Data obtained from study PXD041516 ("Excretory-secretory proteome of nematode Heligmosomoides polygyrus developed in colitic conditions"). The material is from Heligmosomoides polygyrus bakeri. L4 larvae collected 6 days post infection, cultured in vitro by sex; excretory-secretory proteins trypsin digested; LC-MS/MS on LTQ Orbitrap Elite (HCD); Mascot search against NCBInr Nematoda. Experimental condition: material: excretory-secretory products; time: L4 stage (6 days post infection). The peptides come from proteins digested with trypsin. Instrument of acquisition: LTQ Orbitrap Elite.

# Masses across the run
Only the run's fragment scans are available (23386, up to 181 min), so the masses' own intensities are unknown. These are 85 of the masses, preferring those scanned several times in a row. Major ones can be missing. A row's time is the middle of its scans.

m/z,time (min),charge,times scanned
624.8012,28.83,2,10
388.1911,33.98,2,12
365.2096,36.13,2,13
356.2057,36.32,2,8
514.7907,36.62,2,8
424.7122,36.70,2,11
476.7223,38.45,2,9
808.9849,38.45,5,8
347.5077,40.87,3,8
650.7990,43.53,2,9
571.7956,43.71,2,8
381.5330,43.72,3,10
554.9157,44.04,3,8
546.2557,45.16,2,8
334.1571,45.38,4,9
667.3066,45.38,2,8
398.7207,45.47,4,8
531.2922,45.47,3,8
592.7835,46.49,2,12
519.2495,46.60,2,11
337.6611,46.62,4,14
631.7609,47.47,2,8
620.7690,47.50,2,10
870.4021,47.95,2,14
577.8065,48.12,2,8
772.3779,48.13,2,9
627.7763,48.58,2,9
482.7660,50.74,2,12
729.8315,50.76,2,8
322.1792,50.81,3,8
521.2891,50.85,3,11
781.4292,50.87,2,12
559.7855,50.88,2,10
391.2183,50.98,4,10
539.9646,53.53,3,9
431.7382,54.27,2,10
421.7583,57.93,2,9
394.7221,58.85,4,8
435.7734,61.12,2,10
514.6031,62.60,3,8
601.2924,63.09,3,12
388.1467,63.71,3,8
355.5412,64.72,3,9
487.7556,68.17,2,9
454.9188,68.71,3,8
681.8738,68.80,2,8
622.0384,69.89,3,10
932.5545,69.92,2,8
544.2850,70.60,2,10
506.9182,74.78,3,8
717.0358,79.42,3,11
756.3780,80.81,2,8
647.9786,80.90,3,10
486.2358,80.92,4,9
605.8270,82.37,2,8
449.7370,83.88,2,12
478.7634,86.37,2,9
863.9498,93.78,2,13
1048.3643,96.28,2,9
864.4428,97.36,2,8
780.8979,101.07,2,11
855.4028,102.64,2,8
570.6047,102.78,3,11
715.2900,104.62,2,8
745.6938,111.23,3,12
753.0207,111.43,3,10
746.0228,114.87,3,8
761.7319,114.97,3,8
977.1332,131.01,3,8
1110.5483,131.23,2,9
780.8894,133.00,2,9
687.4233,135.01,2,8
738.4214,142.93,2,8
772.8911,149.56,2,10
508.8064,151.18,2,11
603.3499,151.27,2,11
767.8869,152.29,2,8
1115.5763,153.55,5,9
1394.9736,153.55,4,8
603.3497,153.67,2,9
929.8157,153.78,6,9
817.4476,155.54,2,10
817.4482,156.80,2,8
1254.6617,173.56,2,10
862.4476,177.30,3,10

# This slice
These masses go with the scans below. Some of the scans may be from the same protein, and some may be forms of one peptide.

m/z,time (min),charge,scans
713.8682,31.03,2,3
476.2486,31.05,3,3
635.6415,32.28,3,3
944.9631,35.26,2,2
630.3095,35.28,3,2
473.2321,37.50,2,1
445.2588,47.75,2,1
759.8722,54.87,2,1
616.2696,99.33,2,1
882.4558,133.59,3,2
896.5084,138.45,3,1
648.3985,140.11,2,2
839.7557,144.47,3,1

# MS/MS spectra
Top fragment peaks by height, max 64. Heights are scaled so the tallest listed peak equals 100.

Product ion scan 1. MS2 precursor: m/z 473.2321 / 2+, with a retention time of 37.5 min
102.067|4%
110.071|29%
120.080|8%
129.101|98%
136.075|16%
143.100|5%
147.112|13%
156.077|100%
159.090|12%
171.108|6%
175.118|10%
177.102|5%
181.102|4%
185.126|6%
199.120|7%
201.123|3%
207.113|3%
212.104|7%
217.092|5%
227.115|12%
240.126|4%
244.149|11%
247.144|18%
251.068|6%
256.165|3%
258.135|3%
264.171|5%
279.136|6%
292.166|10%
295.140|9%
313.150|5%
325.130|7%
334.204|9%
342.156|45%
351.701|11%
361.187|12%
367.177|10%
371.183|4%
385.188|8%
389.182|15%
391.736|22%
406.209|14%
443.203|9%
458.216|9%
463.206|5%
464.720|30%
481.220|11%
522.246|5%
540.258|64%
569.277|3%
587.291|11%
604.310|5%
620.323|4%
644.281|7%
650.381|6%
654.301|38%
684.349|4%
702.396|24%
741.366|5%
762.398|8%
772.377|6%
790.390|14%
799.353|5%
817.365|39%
Call: KYNPTWH [99%]
Protein: Dynein light chain (HPBE_LOCUS12680, A0A3P8DA75)
Fragment matches:
156.077 → y(1)+
342.156 → y(2)+
443.203 → y(3)+
540.258 → y(4)+
654.301 → y(5)+
817.365 → y(6)+
292.166 → b(2)+
406.209 → b(3)+
604.310 → b(5)+
790.390 → b(6)+
522.246 → y(4)-H2O+
799.353 → y(6)-H2O+
389.182 → b(3)-NH3+
772.377 → b(6)-H2O+
264.171 → a(2)+
762.398 → a(6)+
464.720 → parent-NH3++
212.104 → NP internal
295.140 → NPT-H2O internal
313.150 → NPT internal
367.177 → PTW-H2O internal
385.188 → PTW internal
110.071 → imm. H
136.075 → imm. Y
159.090 → imm. W

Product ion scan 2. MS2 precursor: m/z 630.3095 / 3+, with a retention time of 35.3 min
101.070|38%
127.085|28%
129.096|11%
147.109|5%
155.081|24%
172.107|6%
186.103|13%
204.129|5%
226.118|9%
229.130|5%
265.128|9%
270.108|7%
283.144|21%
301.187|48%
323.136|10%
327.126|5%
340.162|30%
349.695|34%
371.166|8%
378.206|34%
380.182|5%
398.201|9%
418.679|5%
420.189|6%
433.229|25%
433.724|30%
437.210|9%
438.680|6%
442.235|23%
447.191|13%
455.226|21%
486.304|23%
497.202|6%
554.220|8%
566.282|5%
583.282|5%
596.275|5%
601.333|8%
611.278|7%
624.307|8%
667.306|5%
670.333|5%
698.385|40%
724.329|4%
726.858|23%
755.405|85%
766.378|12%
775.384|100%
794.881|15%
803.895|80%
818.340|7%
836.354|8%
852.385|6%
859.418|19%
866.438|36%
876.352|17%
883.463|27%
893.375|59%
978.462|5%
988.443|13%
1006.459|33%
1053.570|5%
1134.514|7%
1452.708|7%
Call: GPQGPP[Oxidation]GNDGIQGPDGKPGK [90%]
Protein: Col_cuticle_N domain-containing protein (HPBE_LOCUS6753, A0A183FIM0)
Fragment matches:
301.187 → y(3)+
486.304 → y(5)+
601.333 → y(6)+
698.385 → y(7)+
349.695 → y(7)++
755.405 → y(8)+
378.206 → y(8)++
883.463 → y(9)+
442.235 → y(9)++
1053.570 → y(11)+
670.333 → y(14)++
1452.708 → y(15)+
726.858 → y(15)++
775.384 → y(16)++
803.895 → y(17)++
155.081 → b(2)+
340.162 → b(4)+
437.210 → b(5)+
836.354 → b(9)+
893.375 → b(10)+
1006.459 → b(11)+
1134.514 → b(12)+
866.438 → y(9)-NH3+
433.229 → y(9)-H2O++
433.724 → y(9)-NH3++
766.378 → y(16)-H2O++
859.418 → y(18)-NH3++
265.128 → b(3)-H2O+
323.136 → b(4)-NH3+
420.189 → b(5)-NH3+
818.340 → b(9)-H2O+
876.352 → b(10)-NH3+
988.443 → b(11)-H2O+
127.085 → a(2)+
978.462 → a(11)+
624.307 → parent-H2O+++
226.118 → PQ internal
270.108 → GPD internal
398.201 → PDGK internal
497.202 → PP[Oxidation]GND internal
554.220 → PP[Oxidation]GNDG internal
101.070 → imm. Q

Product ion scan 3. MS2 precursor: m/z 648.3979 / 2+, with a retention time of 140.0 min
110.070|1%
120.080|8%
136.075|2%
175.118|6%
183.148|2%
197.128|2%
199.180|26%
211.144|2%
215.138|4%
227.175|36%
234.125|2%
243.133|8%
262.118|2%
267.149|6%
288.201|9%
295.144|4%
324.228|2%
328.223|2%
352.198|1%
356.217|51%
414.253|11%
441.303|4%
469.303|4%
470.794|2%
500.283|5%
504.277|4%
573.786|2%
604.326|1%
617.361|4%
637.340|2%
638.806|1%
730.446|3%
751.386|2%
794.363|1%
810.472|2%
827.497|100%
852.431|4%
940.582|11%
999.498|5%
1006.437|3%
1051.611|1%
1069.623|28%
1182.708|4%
Call: ILEIPLILTDR [99%]
Protein: Cadherin domain-containing protein (HPBE_LOCUS7565, A0A3P7XEW6)
Fragment matches:
175.118 → y(1)+
504.277 → y(4)+
617.361 → y(5)+
730.446 → y(6)+
827.497 → y(7)+
414.253 → y(7)++
940.582 → y(8)+
470.794 → y(8)++
1069.623 → y(9)+
1182.708 → y(10)+
227.175 → b(2)+
356.217 → b(3)+
469.303 → b(4)+
810.472 → y(7)-NH3+
1051.611 → y(9)-H2O+
199.180 → a(2)+
328.223 → a(3)+
183.148 → IP-CO internal
197.128 → LT-H2O internal
211.144 → IP internal
215.138 → LT internal
243.133 → LE internal
324.228 → IPL internal

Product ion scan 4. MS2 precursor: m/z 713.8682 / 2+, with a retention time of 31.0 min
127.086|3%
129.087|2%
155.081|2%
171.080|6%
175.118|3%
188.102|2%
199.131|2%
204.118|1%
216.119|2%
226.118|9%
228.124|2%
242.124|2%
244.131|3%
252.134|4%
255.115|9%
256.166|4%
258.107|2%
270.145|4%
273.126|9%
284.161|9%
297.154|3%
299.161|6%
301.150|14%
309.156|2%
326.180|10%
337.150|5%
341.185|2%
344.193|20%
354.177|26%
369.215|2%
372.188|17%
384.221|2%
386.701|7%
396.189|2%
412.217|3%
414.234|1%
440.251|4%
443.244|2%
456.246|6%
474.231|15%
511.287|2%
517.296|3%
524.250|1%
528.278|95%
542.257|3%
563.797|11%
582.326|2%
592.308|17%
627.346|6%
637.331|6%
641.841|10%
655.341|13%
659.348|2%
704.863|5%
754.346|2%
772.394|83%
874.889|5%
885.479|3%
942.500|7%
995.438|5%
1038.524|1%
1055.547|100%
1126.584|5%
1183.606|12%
Call: GSVGAP[Oxidation]GIP[Oxidation]GKP[Oxidation]GER [75%]; alternatively another sequence or form [25%]
Protein: Col_cuticle_N domain-containing protein (HPBE_LOCUS6753, A0A183FIM0), if the peptide is right
Fragment matches:
175.118 → y(1)+
474.231 → y(4)+
659.348 → y(6)+
772.394 → y(7)+
386.701 → y(7)++
885.479 → y(8)+
443.244 → y(8)++
942.500 → y(9)+
1055.547 → y(10)+
528.278 → y(10)++
1126.584 → y(11)+
563.797 → y(11)++
1183.606 → y(12)+
592.308 → y(12)++
641.841 → y(13)++
244.131 → b(3)+
301.150 → b(4)+
372.188 → b(5)+
542.257 → b(7)+
655.341 → b(8)+
1038.524 → y(10)-NH3+
226.118 → b(3)-H2O+
354.177 → b(5)-H2O+
524.250 → b(7)-H2O+
637.331 → b(8)-H2O+
344.193 → a(5)+
627.346 → a(8)+
704.863 → parent-H2O++
284.161 → P[Oxidation]GI internal
341.185 → VGAP[Oxidation] internal
412.217 → P[Oxidation]GKP[Oxidation] internal
582.326 → P[Oxidation]GIP[Oxidation]GK internal

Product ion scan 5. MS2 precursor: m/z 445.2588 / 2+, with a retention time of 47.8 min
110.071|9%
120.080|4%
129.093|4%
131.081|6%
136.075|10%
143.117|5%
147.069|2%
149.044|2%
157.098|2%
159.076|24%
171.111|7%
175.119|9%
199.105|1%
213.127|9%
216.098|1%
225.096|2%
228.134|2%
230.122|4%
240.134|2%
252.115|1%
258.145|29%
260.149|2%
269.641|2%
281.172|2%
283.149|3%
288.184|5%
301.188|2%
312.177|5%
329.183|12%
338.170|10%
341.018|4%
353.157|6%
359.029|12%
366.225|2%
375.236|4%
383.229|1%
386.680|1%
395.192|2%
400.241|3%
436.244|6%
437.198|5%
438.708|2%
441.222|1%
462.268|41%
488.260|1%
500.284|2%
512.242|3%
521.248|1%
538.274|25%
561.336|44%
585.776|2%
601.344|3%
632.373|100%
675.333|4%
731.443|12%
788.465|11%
Call: TGVAVSSLR [99%]
Protein: Rad60-SLD domain-containing protein (HPBE_LOCUS27180, A0A183GWW1)
Fragment matches:
175.119 → y(1)+
375.236 → y(3)+
462.268 → y(4)+
561.336 → y(5)+
281.172 → y(5)++
632.373 → y(6)+
731.443 → y(7)+
366.225 → y(7)++
788.465 → y(8)+
159.076 → b(2)+
258.145 → b(3)+
329.183 → b(4)+
240.134 → b(3)-H2O+
131.081 → a(2)+
301.188 → a(4)+
157.098 → GV internal
228.134 → GVA internal

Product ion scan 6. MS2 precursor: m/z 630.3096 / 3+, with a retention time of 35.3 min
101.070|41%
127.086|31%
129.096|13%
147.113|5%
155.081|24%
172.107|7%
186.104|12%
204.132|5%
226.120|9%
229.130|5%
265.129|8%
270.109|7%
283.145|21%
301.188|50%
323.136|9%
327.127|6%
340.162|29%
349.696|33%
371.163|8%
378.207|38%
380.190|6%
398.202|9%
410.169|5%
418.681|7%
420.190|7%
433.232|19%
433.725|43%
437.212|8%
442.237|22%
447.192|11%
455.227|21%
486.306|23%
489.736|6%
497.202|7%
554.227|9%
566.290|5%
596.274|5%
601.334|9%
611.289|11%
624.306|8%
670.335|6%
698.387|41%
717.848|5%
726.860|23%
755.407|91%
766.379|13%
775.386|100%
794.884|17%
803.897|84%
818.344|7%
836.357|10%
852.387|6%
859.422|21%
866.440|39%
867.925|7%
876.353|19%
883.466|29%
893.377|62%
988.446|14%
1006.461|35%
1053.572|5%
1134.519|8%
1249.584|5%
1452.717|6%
Same precursor as scan 2 and at about the same time. The peaks in common include that scan's y(9)+, y(9)++, y(11)+, y(14)++, y(15)+, y(15)++, y(16)++ and y(17)++.
Call: GPQGPP[Oxidation]GNDGIQGPDGKPGK [90%]
Protein: Col_cuticle_N domain-containing protein (HPBE_LOCUS6753, A0A183FIM0)
Fragment matches:
147.113 → y(1)+
301.188 → y(3)+
486.306 → y(5)+
601.334 → y(6)+
698.387 → y(7)+
349.696 → y(7)++
755.407 → y(8)+
378.207 → y(8)++
883.466 → y(9)+
442.237 → y(9)++
1053.572 → y(11)+
670.335 → y(14)++
1452.717 → y(15)+
726.860 → y(15)++
775.386 → y(16)++
803.897 → y(17)++
867.925 → y(18)++
155.081 → b(2)+
283.145 → b(3)+
340.162 → b(4)+
437.212 → b(5)+
836.357 → b(9)+
893.377 → b(10)+
1006.461 → b(11)+
1134.519 → b(12)+
866.440 → y(9)-NH3+
433.232 → y(9)-H2O++
433.725 → y(9)-NH3++
717.848 → y(15)-H2O++
766.379 → y(16)-H2O++
265.129 → b(3)-H2O+
323.136 → b(4)-NH3+
420.190 → b(5)-NH3+
818.344 → b(9)-H2O+
876.353 → b(10)-NH3+
988.446 → b(11)-H2O+
127.086 → a(2)+
624.306 → parent-H2O+++
226.120 → PQ internal
270.109 → GPD internal
398.202 → PDGK internal
497.202 → PP[Oxidation]GND internal
554.227 → PP[Oxidation]GNDG internal
101.070 → imm. Q

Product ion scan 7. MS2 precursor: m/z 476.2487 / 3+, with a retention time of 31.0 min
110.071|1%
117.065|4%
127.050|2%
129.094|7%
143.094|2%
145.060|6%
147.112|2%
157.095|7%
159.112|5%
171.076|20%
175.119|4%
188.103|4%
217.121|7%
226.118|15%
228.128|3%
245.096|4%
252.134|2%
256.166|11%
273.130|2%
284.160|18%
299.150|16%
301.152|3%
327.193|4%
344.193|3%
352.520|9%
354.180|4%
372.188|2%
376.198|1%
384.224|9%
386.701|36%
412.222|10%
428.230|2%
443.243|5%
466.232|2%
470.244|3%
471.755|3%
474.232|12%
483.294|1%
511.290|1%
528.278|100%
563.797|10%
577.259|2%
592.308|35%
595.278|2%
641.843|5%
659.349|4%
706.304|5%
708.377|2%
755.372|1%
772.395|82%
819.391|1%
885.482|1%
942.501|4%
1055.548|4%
Call: GSVGAP[Oxidation]GIP[Oxidation]GKP[Oxidation]GER [75%]; alternatively another sequence or form [25%]
Protein: Col_cuticle_N domain-containing protein (HPBE_LOCUS6753, A0A183FIM0), if the peptide is right
Fragment matches:
175.119 → y(1)+
474.232 → y(4)+
659.349 → y(6)+
772.395 → y(7)+
386.701 → y(7)++
885.482 → y(8)+
443.243 → y(8)++
942.501 → y(9)+
471.755 → y(9)++
1055.548 → y(10)+
528.278 → y(10)++
563.797 → y(11)++
592.308 → y(12)++
641.843 → y(13)++
428.230 → y(13)+++
145.060 → b(2)+
301.152 → b(4)+
372.188 → b(5)+
755.372 → y(7)-NH3+
127.050 → b(2)-H2O+
226.118 → b(3)-H2O+
354.180 → b(5)-H2O+
117.065 → a(2)+
344.193 → a(5)+
470.244 → parent-H2O+++
171.076 → P[Oxidation]G internal
284.160 → P[Oxidation]GI internal
412.222 → P[Oxidation]GKP[Oxidation] internal

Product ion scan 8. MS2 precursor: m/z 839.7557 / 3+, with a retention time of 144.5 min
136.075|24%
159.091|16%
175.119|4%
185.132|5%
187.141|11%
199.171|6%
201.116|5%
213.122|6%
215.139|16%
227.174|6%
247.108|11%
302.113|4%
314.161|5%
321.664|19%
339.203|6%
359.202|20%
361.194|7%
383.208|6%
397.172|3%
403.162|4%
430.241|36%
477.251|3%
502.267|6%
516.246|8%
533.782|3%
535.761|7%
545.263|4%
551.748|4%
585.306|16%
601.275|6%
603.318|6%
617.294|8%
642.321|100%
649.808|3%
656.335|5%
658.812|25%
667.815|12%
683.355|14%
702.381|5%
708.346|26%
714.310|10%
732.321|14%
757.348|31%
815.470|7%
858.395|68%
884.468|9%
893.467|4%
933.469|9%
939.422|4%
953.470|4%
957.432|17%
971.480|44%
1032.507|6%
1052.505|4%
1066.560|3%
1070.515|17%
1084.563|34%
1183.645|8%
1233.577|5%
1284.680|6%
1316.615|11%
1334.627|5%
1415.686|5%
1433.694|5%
Call: LTWDSEPGALYTVILTDPDAPSR [99%]
Protein: YbhB/YbcL family Raf kinase inhibitor-like protein (A0A183FR13)
Fragment matches:
175.119 → y(1)+
359.202 → y(3)+
430.241 → y(4)+
545.263 → y(5)+
642.321 → y(6)+
321.664 → y(6)++
757.348 → y(7)+
858.395 → y(8)+
971.480 → y(9)+
1084.563 → y(10)+
1284.680 → y(12)+
893.467 → y(17)++
215.139 → b(2)+
516.246 → b(4)+
732.321 → b(6)+
957.432 → b(9)+
1070.515 → b(10)+
1233.577 → b(11)+
1334.627 → b(12)+
1433.694 → b(13)+
953.470 → y(9)-H2O+
1066.560 → y(10)-H2O+
533.782 → y(10)-H2O++
884.468 → y(17)-H2O++
383.208 → b(3)-H2O+
714.310 → b(6)-H2O+
939.422 → b(9)-H2O+
1052.505 → b(10)-H2O+
1316.615 → b(12)-H2O+
1415.686 → b(13)-H2O+
227.174 → IL internal
302.113 → WD internal
339.203 → PGAL internal
403.162 → TWD internal
502.267 → PGALY internal
603.318 → PGALYT internal
136.075 → imm. Y
159.091 → imm. W

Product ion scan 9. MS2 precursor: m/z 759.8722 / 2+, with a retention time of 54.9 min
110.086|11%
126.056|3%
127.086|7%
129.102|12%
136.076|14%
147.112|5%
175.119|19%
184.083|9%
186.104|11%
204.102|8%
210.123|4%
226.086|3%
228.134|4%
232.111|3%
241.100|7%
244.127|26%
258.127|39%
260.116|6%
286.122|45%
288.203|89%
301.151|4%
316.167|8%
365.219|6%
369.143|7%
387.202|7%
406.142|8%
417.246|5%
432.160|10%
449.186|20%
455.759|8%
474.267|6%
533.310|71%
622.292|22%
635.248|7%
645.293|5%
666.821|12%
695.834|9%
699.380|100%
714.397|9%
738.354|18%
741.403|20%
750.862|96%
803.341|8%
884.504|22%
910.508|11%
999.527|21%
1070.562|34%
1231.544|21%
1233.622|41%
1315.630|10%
Call: no reliable match

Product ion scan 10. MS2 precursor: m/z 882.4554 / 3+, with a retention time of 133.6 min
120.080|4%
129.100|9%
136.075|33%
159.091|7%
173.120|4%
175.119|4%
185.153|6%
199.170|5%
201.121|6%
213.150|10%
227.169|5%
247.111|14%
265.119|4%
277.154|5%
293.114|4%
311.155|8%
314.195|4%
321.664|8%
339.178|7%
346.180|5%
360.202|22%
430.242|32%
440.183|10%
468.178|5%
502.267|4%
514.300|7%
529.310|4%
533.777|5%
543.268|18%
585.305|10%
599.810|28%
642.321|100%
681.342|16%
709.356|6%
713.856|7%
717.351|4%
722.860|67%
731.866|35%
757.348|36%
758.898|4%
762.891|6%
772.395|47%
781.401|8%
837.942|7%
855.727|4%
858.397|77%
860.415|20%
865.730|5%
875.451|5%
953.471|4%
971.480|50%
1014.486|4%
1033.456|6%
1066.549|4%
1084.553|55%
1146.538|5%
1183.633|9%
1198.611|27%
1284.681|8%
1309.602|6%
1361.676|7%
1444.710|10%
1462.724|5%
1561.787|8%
Relative to scan 8, this peptide measures about 128.10 Da heavier. The peaks in common include that scan's y(1)+, y(4)+, y(6)+, y(6)++, y(7)+, y(8)+, y(9)+ and y(12)+. Shifted by that mass: scan 8's b(6)+ to 860.415 (b(7)+ here), b(10)+ to 1198.611 (b(11)+ here), b(11)+ to 1361.676 (b(12)+ here), b(12)+ to 1462.724 (b(13)+ here), b(13)+ to 1561.787 (b(14)+ here).
Call: KLTWDSEPGALYTVILTDPDAPSR [99%]
Protein: YbhB/YbcL family Raf kinase inhibitor-like protein (A0A183FR13)
Fragment matches:
175.119 → y(1)+
430.242 → y(4)+
642.321 → y(6)+
321.664 → y(6)++
757.348 → y(7)+
858.397 → y(8)+
971.480 → y(9)+
1183.633 → y(11)+
1284.681 → y(12)+
529.310 → b(4)+
860.415 → b(7)+
1014.486 → b(9)+
543.268 → b(10)++
1198.611 → b(11)+
599.810 → b(11)++
1361.676 → b(12)+
681.342 → b(12)++
1462.724 → b(13)+
731.866 → b(13)++
1561.787 → b(14)+
781.401 → b(14)++
837.942 → b(15)++
953.471 → y(9)-H2O+
1066.549 → y(10)-H2O+
533.777 → y(10)-H2O++
1444.710 → b(13)-H2O+
722.860 → b(13)-H2O++
772.395 → b(14)-H2O++
265.119 → YT internal
277.154 → LY internal
502.267 → PGALY internal
136.075 → imm. Y
159.091 → imm. W

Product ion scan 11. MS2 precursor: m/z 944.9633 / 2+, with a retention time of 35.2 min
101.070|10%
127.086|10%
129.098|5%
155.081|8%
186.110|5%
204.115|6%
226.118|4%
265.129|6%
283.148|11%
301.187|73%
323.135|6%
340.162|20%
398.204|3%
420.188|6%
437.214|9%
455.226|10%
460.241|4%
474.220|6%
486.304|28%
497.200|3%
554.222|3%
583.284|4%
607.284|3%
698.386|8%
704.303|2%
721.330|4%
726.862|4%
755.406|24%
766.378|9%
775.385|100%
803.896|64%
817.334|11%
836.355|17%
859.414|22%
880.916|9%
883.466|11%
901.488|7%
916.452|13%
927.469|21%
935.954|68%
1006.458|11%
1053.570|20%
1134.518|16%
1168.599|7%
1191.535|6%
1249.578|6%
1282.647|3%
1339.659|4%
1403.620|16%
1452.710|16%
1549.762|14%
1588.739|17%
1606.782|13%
The same neutral mass as scan 6, at another charge and at about the same time. Recurring here: scan 6's y(7)+, y(8)+, y(9)+, y(11)+, y(15)+, y(15)++, y(16)++ and y(17)++.
Call: GPQGPP[Oxidation]GNDGIQGPDGKPGK [90%]
Protein: Col_cuticle_N domain-containing protein (HPBE_LOCUS6753, A0A183FIM0)
Fragment matches:
301.187 → y(3)+
486.304 → y(5)+
698.386 → y(7)+
755.406 → y(8)+
883.466 → y(9)+
1053.570 → y(11)+
1168.599 → y(12)+
1282.647 → y(13)+
1339.659 → y(14)+
1452.710 → y(15)+
726.862 → y(15)++
1549.762 → y(16)+
775.385 → y(16)++
1606.782 → y(17)+
803.896 → y(17)++
916.452 → y(19)++
155.081 → b(2)+
340.162 → b(4)+
437.214 → b(5)+
607.284 → b(7)+
721.330 → b(8)+
836.355 → b(9)+
1006.458 → b(11)+
1134.518 → b(12)+
1191.535 → b(13)+
1403.620 → b(15)+
1588.739 → b(17)+
766.378 → y(16)-H2O++
859.414 → y(18)-NH3++
265.129 → b(3)-H2O+
323.135 → b(4)-NH3+
420.188 → b(5)-NH3+
704.303 → b(8)-NH3+
127.086 → a(2)+
935.954 → parent-H2O++
226.118 → PQ internal
398.204 → PDGK internal
497.200 → PP[Oxidation]GND internal
554.222 → PP[Oxidation]GNDG internal
101.070 → imm. Q

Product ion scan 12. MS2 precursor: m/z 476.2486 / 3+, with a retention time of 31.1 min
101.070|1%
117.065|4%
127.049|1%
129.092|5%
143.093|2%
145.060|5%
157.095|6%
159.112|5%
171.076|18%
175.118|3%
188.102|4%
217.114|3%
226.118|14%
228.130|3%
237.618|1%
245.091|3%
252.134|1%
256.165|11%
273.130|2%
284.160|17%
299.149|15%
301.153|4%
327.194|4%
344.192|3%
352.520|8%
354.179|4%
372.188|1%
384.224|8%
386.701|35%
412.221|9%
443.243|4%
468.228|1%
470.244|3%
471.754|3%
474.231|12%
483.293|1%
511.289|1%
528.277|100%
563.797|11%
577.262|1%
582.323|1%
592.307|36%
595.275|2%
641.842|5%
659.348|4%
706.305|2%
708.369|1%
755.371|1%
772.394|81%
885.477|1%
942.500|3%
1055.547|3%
Call: GSVGAP[Oxidation]GIP[Oxidation]GKP[Oxidation]GER [75%]; alternatively another sequence or form [25%]
Protein: Col_cuticle_N domain-containing protein (HPBE_LOCUS6753, A0A183FIM0), if the peptide is right
Fragment matches:
175.118 → y(1)+
474.231 → y(4)+
237.618 → y(4)++
659.348 → y(6)+
772.394 → y(7)+
386.701 → y(7)++
885.477 → y(8)+
443.243 → y(8)++
942.500 → y(9)+
471.754 → y(9)++
1055.547 → y(10)+
528.277 → y(10)++
563.797 → y(11)++
592.307 → y(12)++
641.842 → y(13)++
145.060 → b(2)+
301.153 → b(4)+
372.188 → b(5)+
755.371 → y(7)-NH3+
127.049 → b(2)-H2O+
226.118 → b(3)-H2O+
354.179 → b(5)-H2O+
117.065 → a(2)+
344.192 → a(5)+
470.244 → parent-H2O+++
171.076 → P[Oxidation]G internal
284.160 → P[Oxidation]GI internal
412.221 → P[Oxidation]GKP[Oxidation] internal
582.323 → P[Oxidation]GIP[Oxidation]GK internal

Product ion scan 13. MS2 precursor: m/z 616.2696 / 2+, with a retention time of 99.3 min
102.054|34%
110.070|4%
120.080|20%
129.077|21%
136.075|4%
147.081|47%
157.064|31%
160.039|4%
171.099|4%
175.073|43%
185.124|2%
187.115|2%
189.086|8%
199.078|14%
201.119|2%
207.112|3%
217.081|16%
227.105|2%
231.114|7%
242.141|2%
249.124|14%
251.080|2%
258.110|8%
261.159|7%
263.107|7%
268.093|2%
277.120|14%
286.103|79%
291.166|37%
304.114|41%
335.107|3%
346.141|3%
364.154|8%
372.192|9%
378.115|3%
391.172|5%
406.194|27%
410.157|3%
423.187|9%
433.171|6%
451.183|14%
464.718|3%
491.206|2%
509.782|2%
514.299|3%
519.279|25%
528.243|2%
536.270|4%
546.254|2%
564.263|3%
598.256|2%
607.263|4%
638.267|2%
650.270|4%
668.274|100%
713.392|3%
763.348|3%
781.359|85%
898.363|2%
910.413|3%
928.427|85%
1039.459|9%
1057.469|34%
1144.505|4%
Call: SSEFLC[Methylthio]LDGSK [99%]
Protein: PRKCSH-like domain-containing protein (HPBE_LOCUS24353, A0A183GNT4)
Fragment matches:
291.166 → y(3)+
406.194 → y(4)+
519.279 → y(5)+
668.274 → y(6)+
781.359 → y(7)+
928.427 → y(8)+
464.718 → y(8)++
1057.469 → y(9)+
1144.505 → y(10)+
175.073 → b(2)+
304.114 → b(3)+
451.183 → b(4)+
564.263 → b(5)+
650.270 → y(6)-H2O+
763.348 → y(7)-H2O+
910.413 → y(8)-H2O+
1039.459 → y(9)-H2O+
286.103 → b(3)-H2O+
433.171 → b(4)-H2O+
546.254 → b(5)-H2O+
423.187 → a(4)+
536.270 → a(5)+
607.263 → parent-H2O++
189.086 → SE-CO internal
217.081 → SE internal
249.124 → EF-CO internal
261.159 → FL internal
277.120 → EF internal
378.115 → C[Methylthio]LD internal
410.157 → FLC[Methylthio] internal
102.054 → imm. E
120.080 → imm. F

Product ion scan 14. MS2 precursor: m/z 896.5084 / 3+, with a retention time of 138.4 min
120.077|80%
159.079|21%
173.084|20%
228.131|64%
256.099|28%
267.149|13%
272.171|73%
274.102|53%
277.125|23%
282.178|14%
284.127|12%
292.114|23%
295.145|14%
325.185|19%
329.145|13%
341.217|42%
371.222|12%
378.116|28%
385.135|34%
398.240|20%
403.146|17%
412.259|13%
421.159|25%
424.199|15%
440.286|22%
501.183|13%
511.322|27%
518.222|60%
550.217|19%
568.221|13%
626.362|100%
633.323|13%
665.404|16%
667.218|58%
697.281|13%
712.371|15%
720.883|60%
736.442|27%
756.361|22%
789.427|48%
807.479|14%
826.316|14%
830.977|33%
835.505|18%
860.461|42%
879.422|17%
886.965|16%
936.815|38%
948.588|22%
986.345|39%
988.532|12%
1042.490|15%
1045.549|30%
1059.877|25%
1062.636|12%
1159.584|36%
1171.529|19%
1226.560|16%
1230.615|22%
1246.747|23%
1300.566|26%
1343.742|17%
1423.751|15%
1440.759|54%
Call: LNIVAPVQIGGLAPLANGQAYPSAVPR picked at isotope +1 [99%]
Protein: Cadherin domain-containing protein (HPBE_LOCUS7565, A0A3P7XEW6)
Fragment matches:
272.171 → y(2)+
626.362 → y(6)+
789.427 → y(7)+
860.461 → y(8)+
988.532 → y(9)+
1045.549 → y(10)+
1159.584 → y(11)+
1230.615 → y(12)+
1440.759 → y(14)+
720.883 → y(14)++
228.131 → b(2)+
341.217 → b(3)+
440.286 → b(4)+
511.322 → b(5)+
835.505 → b(8)+
948.588 → b(9)+
1062.636 → b(11)+
1246.747 → b(13)+
1423.751 → y(14)-NH3+
712.371 → y(14)-NH3++
325.185 → PVQ internal
398.240 → NIVA internal

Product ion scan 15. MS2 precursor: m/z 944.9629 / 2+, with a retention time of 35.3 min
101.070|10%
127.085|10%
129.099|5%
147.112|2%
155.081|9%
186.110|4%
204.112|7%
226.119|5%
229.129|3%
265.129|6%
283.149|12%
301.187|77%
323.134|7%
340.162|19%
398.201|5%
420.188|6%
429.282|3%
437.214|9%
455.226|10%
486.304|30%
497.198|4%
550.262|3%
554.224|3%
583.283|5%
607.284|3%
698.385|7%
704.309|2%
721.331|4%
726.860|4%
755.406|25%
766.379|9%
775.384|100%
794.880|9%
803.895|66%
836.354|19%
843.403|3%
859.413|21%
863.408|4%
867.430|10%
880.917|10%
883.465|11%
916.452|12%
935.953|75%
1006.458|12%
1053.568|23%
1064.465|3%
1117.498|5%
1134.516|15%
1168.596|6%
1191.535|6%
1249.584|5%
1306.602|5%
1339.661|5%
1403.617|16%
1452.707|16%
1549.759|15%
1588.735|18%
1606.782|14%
Same precursor as scan 11 and at about the same time. Shared peaks include scan 11's y(14)+, y(15)+, y(15)++, y(16)+, y(16)++, y(17)+, y(17)++ and y(19)++.
Call: GPQGPP[Oxidation]GNDGIQGPDGKPGK [90%]
Protein: Col_cuticle_N domain-containing protein (HPBE_LOCUS6753, A0A183FIM0)
Fragment matches:
147.112 → y(1)+
301.187 → y(3)+
429.282 → y(4)+
486.304 → y(5)+
698.385 → y(7)+
755.406 → y(8)+
883.465 → y(9)+
1053.568 → y(11)+
1168.596 → y(12)+
1339.661 → y(14)+
1452.707 → y(15)+
726.860 → y(15)++
1549.759 → y(16)+
775.384 → y(16)++
1606.782 → y(17)+
803.895 → y(17)++
916.452 → y(19)++
155.081 → b(2)+
340.162 → b(4)+
437.214 → b(5)+
550.262 → b(6)+
607.284 → b(7)+
721.331 → b(8)+
836.354 → b(9)+
1006.458 → b(11)+
1134.516 → b(12)+
1191.535 → b(13)+
1403.617 → b(15)+
1588.735 → b(17)+
843.403 → b(18)++
766.379 → y(16)-H2O++
859.413 → y(18)-NH3++
265.129 → b(3)-H2O+
323.134 → b(4)-NH3+
420.188 → b(5)-NH3+
1117.498 → b(12)-NH3+
127.085 → a(2)+
935.953 → parent-H2O++
226.119 → PQ internal
398.201 → PDGK internal
497.198 → PP[Oxidation]GND internal
554.224 → PP[Oxidation]GNDG internal
101.070 → imm. Q

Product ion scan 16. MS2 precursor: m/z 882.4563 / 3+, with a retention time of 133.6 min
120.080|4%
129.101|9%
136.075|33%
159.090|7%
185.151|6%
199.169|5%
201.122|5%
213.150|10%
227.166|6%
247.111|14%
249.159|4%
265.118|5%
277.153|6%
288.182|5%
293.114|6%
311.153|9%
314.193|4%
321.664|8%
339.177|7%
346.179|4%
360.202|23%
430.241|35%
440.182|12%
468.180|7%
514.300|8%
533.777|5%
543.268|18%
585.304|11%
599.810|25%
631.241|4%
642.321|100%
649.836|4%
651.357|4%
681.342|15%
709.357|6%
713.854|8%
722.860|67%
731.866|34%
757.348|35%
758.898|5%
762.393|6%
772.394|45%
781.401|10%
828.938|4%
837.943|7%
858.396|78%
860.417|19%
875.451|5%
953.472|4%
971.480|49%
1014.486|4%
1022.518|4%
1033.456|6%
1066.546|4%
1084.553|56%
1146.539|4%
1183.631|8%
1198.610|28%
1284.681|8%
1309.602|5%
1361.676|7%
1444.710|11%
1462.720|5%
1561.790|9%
The same precursor as scan 10 and at about the same time. The peaks in common include scan 10's y(4)+, y(6)+, y(6)++, y(7)+, y(8)+, y(9)+, y(11)+ and y(12)+.
Call: KLTWDSEPGALYTVILTDPDAPSR [99%]
Protein: YbhB/YbcL family Raf kinase inhibitor-like protein (A0A183FR13)
Fragment matches:
430.241 → y(4)+
642.321 → y(6)+
321.664 → y(6)++
757.348 → y(7)+
858.396 → y(8)+
971.480 → y(9)+
1183.631 → y(11)+
1284.681 → y(12)+
860.417 → b(7)+
1014.486 → b(9)+
543.268 → b(10)++
1198.610 → b(11)+
599.810 → b(11)++
1361.676 → b(12)+
681.342 → b(12)++
1462.720 → b(13)+
731.866 → b(13)++
1561.790 → b(14)+
781.401 → b(14)++
837.943 → b(15)++
953.472 → y(9)-H2O+
1066.546 → y(10)-H2O+
533.777 → y(10)-H2O++
1444.710 → b(13)-H2O+
722.860 → b(13)-H2O++
772.394 → b(14)-H2O++
828.938 → b(15)-H2O++
201.122 → TV internal
249.159 → LY-CO internal
265.118 → YT internal
277.153 → LY internal
136.075 → imm. Y
159.090 → imm. W

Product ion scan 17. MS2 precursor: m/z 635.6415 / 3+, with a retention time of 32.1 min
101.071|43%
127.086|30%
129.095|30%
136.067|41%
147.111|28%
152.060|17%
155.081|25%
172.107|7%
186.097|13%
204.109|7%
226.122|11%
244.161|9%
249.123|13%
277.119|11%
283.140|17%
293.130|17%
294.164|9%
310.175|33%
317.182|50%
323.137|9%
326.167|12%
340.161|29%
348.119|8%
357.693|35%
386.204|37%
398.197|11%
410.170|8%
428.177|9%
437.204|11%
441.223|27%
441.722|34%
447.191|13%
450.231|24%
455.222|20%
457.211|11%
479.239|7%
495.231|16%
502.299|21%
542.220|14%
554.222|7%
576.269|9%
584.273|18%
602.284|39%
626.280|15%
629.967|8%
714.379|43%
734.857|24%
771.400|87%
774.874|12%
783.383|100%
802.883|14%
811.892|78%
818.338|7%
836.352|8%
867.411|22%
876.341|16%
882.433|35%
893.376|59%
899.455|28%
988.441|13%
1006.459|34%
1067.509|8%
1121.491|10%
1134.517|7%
Compared with scan 11, this peptide measures about 15.99 Da heavier. The peaks in common include that scan's b(2)+, b(4)+, b(9)+, b(11)+ and b(12)+. Shifted by that mass: that scan's y(3)+ to 317.182, y(5)+ to 502.299, y(7)+ to 714.379, y(8)+ to 771.400, y(9)+ to 899.455.
Call: GPQGPP[Oxidation]GNDGIQGPDGKP[Oxidation]GK [70%]; alternatively another sequence or form [30%]
Protein: Col_cuticle_N domain-containing protein (HPBE_LOCUS6753, A0A183FIM0), if the peptide is right
Fragment matches:
147.111 → y(1)+
317.182 → y(3)+
502.299 → y(5)+
714.379 → y(7)+
357.693 → y(7)++
771.400 → y(8)+
386.204 → y(8)++
899.455 → y(9)+
450.231 → y(9)++
734.857 → y(15)++
783.383 → y(16)++
811.892 → y(17)++
155.081 → b(2)+
283.140 → b(3)+
340.161 → b(4)+
836.352 → b(9)+
893.376 → b(10)+
1006.459 → b(11)+
1134.517 → b(12)+
882.433 → y(9)-NH3+
441.722 → y(9)-NH3++
774.874 → y(16)-NH3++
802.883 → y(17)-H2O++
867.411 → y(18)-NH3++
323.137 → b(4)-NH3+
818.338 → b(9)-H2O+
876.341 → b(10)-NH3+
988.441 → b(11)-H2O+
127.086 → a(2)+
629.967 → parent-NH3+++
554.222 → PP[Oxidation]GNDG internal
101.071 → imm. Q

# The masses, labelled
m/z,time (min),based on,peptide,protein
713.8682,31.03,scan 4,GSVGAP[Oxidation]GIP[Oxidation]GKP[Oxidation]GER (uncertain),"Col_cuticle_N domain-containing protein (A0A183FIM0), if the peptide is right"
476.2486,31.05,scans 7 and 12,GSVGAP[Oxidation]GIP[Oxidation]GKP[Oxidation]GER (uncertain),"Col_cuticle_N domain-containing protein (A0A183FIM0), if the peptide is right"
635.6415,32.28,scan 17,GPQGPP[Oxidation]GNDGIQGPDGKP[Oxidation]GK (uncertain),"Col_cuticle_N domain-containing protein (A0A183FIM0), if the peptide is right"
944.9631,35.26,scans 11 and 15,GPQGPP[Oxidation]GNDGIQGPDGKPGK,Col_cuticle_N domain-containing protein (A0A183FIM0)
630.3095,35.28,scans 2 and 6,GPQGPP[Oxidation]GNDGIQGPDGKPGK,Col_cuticle_N domain-containing protein (A0A183FIM0)
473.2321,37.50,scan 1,KYNPTWH,Dynein light chain (A0A3P8DA75)
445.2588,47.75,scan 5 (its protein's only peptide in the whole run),TGVAVSSLR,Rad60-SLD domain-containing protein (A0A183GWW1) (rests on one peptide)
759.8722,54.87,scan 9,unlabelled,-
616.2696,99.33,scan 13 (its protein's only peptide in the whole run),SSEFLC[Methylthio]LDGSK,PRKCSH-like domain-containing protein (A0A183GNT4) (rests on one peptide)
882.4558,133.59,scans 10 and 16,KLTWDSEPGALYTVILTDPDAPSR,YbhB/YbcL family Raf kinase inhibitor-like protein (A0A183FR13)
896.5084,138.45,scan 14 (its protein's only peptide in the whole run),LNIVAPVQIGGLAPLANGQAYPSAVPR picked at isotope +1,Cadherin domain-containing protein (A0A3P7XEW6) (rests on one peptide)
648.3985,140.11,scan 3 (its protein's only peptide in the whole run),ILEIPLILTDR,Cadherin domain-containing protein (A0A3P7XEW6) (rests on one peptide)
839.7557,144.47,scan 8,LTWDSEPGALYTVILTDPDAPSR,YbhB/YbcL family Raf kinase inhibitor-like protein (A0A183FR13)

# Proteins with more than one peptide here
- Scans 3 and 14: 2 peptides of Cadherin domain-containing protein (HPBE_LOCUS7565, A0A3P7XEW6). These scans cover residues 154-164 and 619-645 of its 1124 residues.
- Scans 8, 10 and 16: 2 peptides of YbhB/YbcL family Raf kinase inhibitor-like protein (A0A183FR13). These scans cover residues 15-38 of its 134 residues.